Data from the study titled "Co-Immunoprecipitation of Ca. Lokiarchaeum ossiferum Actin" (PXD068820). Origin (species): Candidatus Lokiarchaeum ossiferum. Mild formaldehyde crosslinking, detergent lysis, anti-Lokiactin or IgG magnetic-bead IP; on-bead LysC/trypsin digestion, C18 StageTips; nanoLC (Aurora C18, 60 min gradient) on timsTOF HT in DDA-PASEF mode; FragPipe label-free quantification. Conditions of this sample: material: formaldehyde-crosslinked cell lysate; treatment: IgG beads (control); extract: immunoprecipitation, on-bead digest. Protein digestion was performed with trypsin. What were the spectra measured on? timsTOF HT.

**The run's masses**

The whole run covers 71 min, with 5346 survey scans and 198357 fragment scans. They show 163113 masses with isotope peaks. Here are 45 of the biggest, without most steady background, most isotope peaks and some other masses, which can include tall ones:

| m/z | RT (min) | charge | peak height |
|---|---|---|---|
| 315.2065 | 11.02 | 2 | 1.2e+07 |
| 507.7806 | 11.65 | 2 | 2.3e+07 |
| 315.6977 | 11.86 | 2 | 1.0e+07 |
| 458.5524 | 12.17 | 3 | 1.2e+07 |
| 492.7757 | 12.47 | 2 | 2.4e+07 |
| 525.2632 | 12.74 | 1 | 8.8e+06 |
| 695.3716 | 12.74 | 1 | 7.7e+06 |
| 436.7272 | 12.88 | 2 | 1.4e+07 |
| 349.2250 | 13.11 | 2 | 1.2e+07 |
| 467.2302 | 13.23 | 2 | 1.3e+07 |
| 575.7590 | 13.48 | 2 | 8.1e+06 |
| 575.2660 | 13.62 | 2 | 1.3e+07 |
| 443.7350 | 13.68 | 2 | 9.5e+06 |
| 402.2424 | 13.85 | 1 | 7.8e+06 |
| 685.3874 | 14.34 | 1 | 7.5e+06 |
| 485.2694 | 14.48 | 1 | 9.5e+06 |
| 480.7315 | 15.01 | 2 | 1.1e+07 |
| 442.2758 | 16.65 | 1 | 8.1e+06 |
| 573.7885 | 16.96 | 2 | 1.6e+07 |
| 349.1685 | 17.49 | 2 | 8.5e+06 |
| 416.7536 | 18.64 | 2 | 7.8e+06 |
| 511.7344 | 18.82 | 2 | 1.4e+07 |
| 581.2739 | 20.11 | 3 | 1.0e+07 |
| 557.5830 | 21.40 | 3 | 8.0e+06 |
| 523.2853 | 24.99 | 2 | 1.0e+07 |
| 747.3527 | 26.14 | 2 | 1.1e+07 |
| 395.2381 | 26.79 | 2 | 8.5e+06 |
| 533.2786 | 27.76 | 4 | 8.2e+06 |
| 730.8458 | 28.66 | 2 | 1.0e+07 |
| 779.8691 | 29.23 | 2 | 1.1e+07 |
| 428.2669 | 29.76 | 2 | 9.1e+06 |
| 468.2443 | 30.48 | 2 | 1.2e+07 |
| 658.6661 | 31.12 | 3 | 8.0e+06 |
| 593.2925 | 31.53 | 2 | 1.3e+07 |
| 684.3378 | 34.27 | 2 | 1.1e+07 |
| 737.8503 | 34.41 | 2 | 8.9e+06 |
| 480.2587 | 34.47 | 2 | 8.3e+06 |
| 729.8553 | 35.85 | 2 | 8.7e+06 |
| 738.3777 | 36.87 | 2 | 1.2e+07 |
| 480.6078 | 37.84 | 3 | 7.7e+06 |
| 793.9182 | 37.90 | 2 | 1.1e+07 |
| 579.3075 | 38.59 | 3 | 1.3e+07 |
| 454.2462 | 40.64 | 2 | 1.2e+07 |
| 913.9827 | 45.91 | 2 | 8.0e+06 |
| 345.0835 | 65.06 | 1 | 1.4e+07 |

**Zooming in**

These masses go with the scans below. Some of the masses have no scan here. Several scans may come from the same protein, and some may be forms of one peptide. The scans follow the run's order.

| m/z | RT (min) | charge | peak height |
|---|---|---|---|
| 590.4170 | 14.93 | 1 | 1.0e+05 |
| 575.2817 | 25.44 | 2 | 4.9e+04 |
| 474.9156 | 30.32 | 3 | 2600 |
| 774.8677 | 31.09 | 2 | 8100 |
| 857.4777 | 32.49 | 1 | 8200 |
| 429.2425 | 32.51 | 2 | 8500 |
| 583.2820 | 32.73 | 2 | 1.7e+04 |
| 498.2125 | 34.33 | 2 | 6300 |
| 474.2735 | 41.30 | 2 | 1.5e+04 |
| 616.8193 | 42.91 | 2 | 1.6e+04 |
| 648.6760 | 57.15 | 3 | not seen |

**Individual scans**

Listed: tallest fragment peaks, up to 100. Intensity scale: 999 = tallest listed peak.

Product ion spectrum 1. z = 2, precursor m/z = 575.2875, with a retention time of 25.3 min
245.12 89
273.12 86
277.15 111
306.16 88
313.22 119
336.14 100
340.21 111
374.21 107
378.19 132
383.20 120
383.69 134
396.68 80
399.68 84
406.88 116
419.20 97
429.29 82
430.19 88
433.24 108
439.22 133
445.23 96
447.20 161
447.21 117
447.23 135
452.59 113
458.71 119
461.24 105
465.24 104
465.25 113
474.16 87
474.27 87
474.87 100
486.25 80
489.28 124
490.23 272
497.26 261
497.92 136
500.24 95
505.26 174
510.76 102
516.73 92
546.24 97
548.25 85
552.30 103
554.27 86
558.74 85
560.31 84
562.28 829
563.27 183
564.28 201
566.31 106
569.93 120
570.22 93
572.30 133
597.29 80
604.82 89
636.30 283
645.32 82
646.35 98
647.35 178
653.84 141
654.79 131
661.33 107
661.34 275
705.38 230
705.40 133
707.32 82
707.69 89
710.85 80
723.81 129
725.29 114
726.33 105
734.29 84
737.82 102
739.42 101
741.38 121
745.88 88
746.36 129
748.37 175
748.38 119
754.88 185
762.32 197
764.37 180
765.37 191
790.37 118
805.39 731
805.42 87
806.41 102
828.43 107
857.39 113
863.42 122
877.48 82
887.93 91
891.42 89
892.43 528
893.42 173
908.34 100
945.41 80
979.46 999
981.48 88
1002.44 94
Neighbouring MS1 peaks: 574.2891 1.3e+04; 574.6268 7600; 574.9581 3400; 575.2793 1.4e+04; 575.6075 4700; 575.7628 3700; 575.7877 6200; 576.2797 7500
Assignments: 306.16 y2 +MR; 505.26 y4 +AQ; 562.28 y5 +G; 661.34 y6 +V; 748.38 y7 +S; 805.39 y8 +G; 892.43 y9 +S; 979.46 y10 +S; 490.23 y10++; 645.32 b8
Sequences that fit: {"GISSGSVGAQMR": 0.99}

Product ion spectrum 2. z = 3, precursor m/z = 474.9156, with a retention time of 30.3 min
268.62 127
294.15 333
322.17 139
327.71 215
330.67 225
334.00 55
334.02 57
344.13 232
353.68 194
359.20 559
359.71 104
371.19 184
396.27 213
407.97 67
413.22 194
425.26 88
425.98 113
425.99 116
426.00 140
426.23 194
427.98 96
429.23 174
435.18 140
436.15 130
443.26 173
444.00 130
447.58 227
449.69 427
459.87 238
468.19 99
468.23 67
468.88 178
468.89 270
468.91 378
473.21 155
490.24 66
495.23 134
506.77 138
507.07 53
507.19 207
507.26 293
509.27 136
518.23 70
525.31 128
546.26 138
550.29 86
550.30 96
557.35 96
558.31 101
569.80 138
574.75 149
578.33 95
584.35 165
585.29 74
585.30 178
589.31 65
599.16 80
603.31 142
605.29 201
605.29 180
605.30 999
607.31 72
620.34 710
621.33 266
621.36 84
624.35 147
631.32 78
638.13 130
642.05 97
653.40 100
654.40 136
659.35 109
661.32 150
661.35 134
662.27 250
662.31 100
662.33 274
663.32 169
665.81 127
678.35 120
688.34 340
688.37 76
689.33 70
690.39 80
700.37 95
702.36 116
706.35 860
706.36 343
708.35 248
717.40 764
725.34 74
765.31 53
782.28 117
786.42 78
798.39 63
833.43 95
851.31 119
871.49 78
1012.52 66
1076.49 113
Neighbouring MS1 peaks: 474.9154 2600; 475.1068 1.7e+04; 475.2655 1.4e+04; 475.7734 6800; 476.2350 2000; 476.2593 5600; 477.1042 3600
Assignments: 294.15 y2 +M(ox)K; 507.26 y4 +NV; 620.34 y5 +I; 717.40 y6 +P; 359.20 y6++; 605.30 b5; 706.35 b6 +T; 353.68 b6++; 443.26 y4-CH4SO; 490.24 y4-NH3; 603.31 y5-NH3; 653.40 y6-CH4SO; 700.37 y6-NH3; 429.23 y8-H2O++; 621.33 y11-H2O++; 688.34 b6-H2O; 689.33 b6-NH3; 1012.52 b9-H2O; 506.77 b9-H2O++; 468.91 parent-H2O+++
Sequences that fit: {"YRDLGTPINVM(ox)K": 0.90}

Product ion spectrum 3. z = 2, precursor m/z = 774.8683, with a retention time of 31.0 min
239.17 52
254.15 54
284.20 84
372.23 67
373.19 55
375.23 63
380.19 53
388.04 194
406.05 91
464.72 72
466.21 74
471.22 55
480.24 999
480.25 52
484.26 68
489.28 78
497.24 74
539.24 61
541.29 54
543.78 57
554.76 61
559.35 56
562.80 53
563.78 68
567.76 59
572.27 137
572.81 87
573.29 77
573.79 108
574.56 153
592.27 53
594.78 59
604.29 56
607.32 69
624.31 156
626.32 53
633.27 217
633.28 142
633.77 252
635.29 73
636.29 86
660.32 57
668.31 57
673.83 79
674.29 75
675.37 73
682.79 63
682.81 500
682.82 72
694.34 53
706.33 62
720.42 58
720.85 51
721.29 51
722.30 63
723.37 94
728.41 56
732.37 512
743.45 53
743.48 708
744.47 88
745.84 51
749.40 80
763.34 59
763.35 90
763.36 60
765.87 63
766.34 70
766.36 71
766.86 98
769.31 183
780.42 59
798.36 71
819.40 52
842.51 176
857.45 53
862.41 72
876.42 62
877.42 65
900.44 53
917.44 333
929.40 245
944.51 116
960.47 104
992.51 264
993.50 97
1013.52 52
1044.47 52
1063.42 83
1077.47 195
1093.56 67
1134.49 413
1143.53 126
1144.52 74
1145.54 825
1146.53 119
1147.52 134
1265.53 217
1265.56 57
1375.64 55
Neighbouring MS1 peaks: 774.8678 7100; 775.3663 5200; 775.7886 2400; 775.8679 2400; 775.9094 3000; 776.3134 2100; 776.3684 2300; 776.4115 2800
Assignments: 375.23 y3 +LSR; 489.28 y4 +N; 732.37 y7 +GGE; 917.44 y9 +GQ; 1077.47 y10 +C(cam); 539.24 y10++; 1134.49 y11 +G; 567.76 y11++; 1265.53 y12 +M; 633.27 y12++; 682.81 y13++ +V; 284.20 b3 +IAV; 674.29 y13-NH3++; 765.87 parent-H2O++; 766.36 parent-NH3++; 633.77 y12++ iso1; 766.86 parent-NH3++ iso1
Sequences that fit: {"IAVMGC(cam)GQGGENLSR": 0.99}

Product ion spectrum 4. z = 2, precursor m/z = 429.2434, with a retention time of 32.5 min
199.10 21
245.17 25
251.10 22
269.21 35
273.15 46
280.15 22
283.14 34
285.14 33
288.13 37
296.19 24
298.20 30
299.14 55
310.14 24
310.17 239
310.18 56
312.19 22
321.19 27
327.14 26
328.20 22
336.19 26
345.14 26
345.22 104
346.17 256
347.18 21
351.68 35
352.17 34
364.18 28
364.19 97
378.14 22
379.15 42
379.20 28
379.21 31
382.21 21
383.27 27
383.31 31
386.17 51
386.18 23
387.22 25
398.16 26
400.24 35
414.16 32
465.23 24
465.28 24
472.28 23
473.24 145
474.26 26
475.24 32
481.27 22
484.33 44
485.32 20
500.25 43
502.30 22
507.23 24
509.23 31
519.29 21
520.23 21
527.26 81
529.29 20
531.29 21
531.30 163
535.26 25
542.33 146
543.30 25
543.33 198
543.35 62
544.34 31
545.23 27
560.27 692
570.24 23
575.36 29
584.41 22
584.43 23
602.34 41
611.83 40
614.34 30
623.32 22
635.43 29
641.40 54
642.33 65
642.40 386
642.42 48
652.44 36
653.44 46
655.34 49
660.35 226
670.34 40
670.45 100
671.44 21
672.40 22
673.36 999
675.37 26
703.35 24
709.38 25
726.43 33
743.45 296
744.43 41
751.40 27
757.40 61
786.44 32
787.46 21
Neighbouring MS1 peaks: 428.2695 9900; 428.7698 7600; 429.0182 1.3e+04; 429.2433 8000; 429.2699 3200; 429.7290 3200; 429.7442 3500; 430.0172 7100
Assignments: 310.17 y2 +YK; 473.24 y3 +Y; 560.27 y4 +S; 673.36 y5 +L; 786.44 y6 +I; 655.34 y5-H2O; 364.19 internal-LSY
Sequences that fit: {"AILSYYK": 0.95}

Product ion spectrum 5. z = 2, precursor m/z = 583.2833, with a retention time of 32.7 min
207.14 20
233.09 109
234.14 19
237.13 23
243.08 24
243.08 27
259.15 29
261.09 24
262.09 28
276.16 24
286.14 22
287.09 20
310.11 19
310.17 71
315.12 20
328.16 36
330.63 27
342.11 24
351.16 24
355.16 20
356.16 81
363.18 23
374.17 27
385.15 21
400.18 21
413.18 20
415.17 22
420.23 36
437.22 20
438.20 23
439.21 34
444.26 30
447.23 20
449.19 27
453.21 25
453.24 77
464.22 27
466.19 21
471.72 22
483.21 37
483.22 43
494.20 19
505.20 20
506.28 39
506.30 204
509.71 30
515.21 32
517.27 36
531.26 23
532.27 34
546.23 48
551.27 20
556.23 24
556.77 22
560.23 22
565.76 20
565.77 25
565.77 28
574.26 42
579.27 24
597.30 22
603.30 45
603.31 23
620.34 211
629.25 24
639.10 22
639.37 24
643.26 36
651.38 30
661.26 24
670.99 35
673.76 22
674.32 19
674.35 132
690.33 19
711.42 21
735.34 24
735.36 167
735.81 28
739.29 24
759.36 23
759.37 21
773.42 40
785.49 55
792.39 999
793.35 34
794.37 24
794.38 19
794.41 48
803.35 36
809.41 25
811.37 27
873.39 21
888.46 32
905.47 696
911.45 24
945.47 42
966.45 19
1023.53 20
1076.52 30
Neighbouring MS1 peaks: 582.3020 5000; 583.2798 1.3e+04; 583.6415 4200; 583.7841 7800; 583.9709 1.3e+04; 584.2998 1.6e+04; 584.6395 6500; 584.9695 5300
Assignments: 310.17 y2 +YK; 506.30 y4 +PV; 620.34 y5 +N; 735.36 y6 +D; 792.39 y7 +G; 905.47 y8 +L; 453.24 y8++; 261.09 b2 +EM; 374.17 b3 +L; 546.23 b5 +GD; 603.31 y5-NH3; 888.46 y8-NH3; 243.08 b2-H2O; 356.16 b3-H2O; 233.09 a2; 286.14 internal-LGD; 400.18 internal-LGDN
Sequences that fit: {"EMLGDNPVYK": 0.99}

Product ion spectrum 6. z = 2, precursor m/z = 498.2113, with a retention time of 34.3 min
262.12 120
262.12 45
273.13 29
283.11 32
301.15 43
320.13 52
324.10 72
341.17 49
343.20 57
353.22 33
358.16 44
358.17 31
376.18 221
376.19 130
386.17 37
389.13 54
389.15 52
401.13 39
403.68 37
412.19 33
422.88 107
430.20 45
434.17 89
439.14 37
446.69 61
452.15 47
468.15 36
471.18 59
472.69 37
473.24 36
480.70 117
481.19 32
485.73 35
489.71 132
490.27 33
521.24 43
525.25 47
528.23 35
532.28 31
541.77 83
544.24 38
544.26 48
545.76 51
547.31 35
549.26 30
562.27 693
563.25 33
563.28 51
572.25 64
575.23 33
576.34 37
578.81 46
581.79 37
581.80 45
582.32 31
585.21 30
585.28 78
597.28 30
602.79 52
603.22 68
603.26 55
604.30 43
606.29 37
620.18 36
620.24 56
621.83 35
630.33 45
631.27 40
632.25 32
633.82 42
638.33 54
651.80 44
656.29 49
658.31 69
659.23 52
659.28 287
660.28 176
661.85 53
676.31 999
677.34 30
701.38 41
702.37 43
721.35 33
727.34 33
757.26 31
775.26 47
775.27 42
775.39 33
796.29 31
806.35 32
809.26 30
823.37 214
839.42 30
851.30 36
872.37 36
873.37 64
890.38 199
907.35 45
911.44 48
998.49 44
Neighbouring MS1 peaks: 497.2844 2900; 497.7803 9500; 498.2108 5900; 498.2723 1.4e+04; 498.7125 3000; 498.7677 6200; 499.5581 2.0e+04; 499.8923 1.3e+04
Assignments: 376.19 y4; 562.27 y5 +W; 676.31 y6 +N; 823.37 y7 +F; 412.19 y7++; 320.13 b3 +DGF; 434.17 b4 +N; 620.24 b5 +W; 301.15 y3-H2O; 358.17 y4-H2O; 544.26 y5-H2O; 659.28 y6-NH3; 806.35 y7-NH3; 403.68 y7-NH3++; 603.22 b5-NH3; 775.26 b7-NH3; 489.71 parent-NH3++; 358.16 internal-NWG
Sequences that fit: {"DGFNWGDGK": 0.90}

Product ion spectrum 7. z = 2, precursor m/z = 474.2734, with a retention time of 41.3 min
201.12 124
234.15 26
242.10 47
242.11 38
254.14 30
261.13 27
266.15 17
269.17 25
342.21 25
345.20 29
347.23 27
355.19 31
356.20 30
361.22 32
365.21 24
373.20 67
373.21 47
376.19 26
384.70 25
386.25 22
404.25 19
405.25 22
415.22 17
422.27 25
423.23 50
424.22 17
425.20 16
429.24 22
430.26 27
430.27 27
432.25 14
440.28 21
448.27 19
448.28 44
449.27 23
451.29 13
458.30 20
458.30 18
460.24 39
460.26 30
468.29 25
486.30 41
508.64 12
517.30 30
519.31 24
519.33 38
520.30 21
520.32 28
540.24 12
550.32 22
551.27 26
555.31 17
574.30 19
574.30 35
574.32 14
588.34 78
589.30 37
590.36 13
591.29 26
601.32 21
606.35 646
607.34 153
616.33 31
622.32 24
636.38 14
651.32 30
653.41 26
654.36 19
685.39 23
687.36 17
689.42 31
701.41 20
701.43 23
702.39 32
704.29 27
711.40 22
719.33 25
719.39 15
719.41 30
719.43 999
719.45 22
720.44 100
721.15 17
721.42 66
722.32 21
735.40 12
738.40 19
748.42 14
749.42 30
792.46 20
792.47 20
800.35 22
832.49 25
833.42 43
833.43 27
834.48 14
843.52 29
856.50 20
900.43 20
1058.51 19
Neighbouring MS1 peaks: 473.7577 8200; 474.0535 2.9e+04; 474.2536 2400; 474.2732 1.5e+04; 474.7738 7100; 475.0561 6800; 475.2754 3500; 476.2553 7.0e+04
Assignments: 347.23 y3 +TVK; 404.25 y4 +G; 606.35 y6 +TT; 719.43 y7 +L; 342.21 b3 +IDL; 601.32 b6 +TTG; 386.25 y4-H2O; 588.34 y6-H2O; 701.41 y7-H2O; 702.39 y7-NH3; 201.12 a2
Sequences that fit: {"IDLTTGTVK": 0.65}

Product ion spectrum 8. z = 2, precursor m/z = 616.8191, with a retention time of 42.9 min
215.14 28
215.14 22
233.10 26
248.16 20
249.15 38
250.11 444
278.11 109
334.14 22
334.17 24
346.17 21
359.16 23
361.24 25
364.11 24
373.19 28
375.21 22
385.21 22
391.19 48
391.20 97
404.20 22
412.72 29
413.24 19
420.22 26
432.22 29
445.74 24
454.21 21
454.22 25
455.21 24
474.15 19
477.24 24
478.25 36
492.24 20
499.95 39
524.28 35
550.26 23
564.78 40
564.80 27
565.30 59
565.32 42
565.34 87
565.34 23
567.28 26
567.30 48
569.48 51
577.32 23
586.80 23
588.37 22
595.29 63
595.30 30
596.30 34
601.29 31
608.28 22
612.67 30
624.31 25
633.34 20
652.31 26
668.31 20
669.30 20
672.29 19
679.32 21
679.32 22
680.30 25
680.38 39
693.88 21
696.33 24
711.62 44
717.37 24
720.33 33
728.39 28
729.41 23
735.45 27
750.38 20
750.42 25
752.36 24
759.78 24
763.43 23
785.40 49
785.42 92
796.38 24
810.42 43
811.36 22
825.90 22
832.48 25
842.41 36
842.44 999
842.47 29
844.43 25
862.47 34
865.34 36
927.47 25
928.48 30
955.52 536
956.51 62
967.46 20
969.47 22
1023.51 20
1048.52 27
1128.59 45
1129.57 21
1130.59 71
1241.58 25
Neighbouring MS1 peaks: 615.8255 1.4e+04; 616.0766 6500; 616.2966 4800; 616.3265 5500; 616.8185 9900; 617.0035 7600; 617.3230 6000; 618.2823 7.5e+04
Assignments: 248.16 y2 +TK; 361.24 y3 +I; 565.34 y5 +GF; 728.39 y6 +Y; 785.42 y7 +G; 842.44 y8 +G; 955.52 y9 +I; 278.11 b2 +NY; 391.20 b3 +I; 668.31 b6 +GGY; 412.72 y8-H2O++; 373.19 b3-H2O; 967.46 b9-H2O; 250.11 a2
Sequences that fit: {"NYIGGYGFITK": 0.99}

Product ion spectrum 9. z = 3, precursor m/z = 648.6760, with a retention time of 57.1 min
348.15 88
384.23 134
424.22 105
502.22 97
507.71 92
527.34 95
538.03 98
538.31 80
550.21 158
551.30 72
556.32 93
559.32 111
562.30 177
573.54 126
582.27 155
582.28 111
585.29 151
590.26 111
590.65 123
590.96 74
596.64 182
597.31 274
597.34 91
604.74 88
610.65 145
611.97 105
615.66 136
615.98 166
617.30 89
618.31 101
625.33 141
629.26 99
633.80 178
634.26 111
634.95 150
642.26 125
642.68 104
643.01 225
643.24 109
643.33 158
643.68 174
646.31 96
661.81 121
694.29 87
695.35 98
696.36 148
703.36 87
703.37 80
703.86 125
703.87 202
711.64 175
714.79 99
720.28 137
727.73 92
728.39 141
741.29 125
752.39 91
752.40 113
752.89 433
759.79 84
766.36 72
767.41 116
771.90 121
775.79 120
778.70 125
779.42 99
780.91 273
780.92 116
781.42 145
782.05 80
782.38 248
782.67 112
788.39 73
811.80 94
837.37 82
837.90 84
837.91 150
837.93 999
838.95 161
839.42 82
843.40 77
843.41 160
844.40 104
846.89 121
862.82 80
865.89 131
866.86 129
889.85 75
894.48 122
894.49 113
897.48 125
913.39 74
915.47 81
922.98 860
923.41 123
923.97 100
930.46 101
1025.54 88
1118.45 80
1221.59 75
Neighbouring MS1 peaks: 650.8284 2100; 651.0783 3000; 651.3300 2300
Assignments: 695.35 y6; 782.38 y7 +S; 646.31 y12++; 752.39 y14++ +VI; 780.91 y15++ +G; 837.93 y16++ +N; 894.48 y17++ +L; 922.98 y18++ +G; 615.66 y18+++; 384.23 b4; 625.33 b13++; 771.90 y15-H2O++; 424.22 b5-NH3; 642.68 parent-H2O+++; 643.01 parent-NH3+++
Sequences that fit: {"VGLNGVIAHGMLSFGMVNK": 0.90}

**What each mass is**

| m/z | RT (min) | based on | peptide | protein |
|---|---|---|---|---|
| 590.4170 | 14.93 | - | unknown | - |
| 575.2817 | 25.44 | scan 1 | GISSGSVGAQMR | Tungsten-containing aldehyde ferredoxin oxidoreductase (A0ABY6HK49) |
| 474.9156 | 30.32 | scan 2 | YRDLGTPINVM(ox)K | Tungsten-containing aldehyde ferredoxin oxidoreductase (A0ABY6HK49) |
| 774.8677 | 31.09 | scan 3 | IAVMGC(cam)GQGGENLSR | Tungsten-containing aldehyde ferredoxin oxidoreductase (A0ABY6HK49) |
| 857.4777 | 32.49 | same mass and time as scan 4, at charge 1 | AILSYYK | Tungsten-containing aldehyde ferredoxin oxidoreductase (A0ABY6HK49) |
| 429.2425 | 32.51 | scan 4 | AILSYYK | Tungsten-containing aldehyde ferredoxin oxidoreductase (A0ABY6HK49) |
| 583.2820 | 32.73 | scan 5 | EMLGDNPVYK | Tungsten-containing aldehyde ferredoxin oxidoreductase (A0ABY6HK49) |
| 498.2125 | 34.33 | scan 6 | DGFNWGDGK | Tungsten-containing aldehyde ferredoxin oxidoreductase (A0ABY6HK49) |
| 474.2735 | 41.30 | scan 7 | IDLTTGTVK (uncertain) | Tungsten-containing aldehyde ferredoxin oxidoreductase (A0ABY6HK49), if the peptide is right |
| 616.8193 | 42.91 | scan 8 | NYIGGYGFITK | Tungsten-containing aldehyde ferredoxin oxidoreductase (A0ABY6HK49) |
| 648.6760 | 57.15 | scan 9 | VGLNGVIAHGMLSFGMVNK | MaoC-like domain-containing protein (A0ABY6HXH3) |

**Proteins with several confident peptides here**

- Scans 1, 2, 3, 4, 5, 6 and 8: 7 peptides of Tungsten-containing aldehyde ferredoxin oxidoreductase (NEF87_000184, A0ABY6HK49). These scans cover residues 31-41, 93-104, 160-174, 238-249, 371-389 and 595-601 of its 628 residues. Scan 7 may belong here too.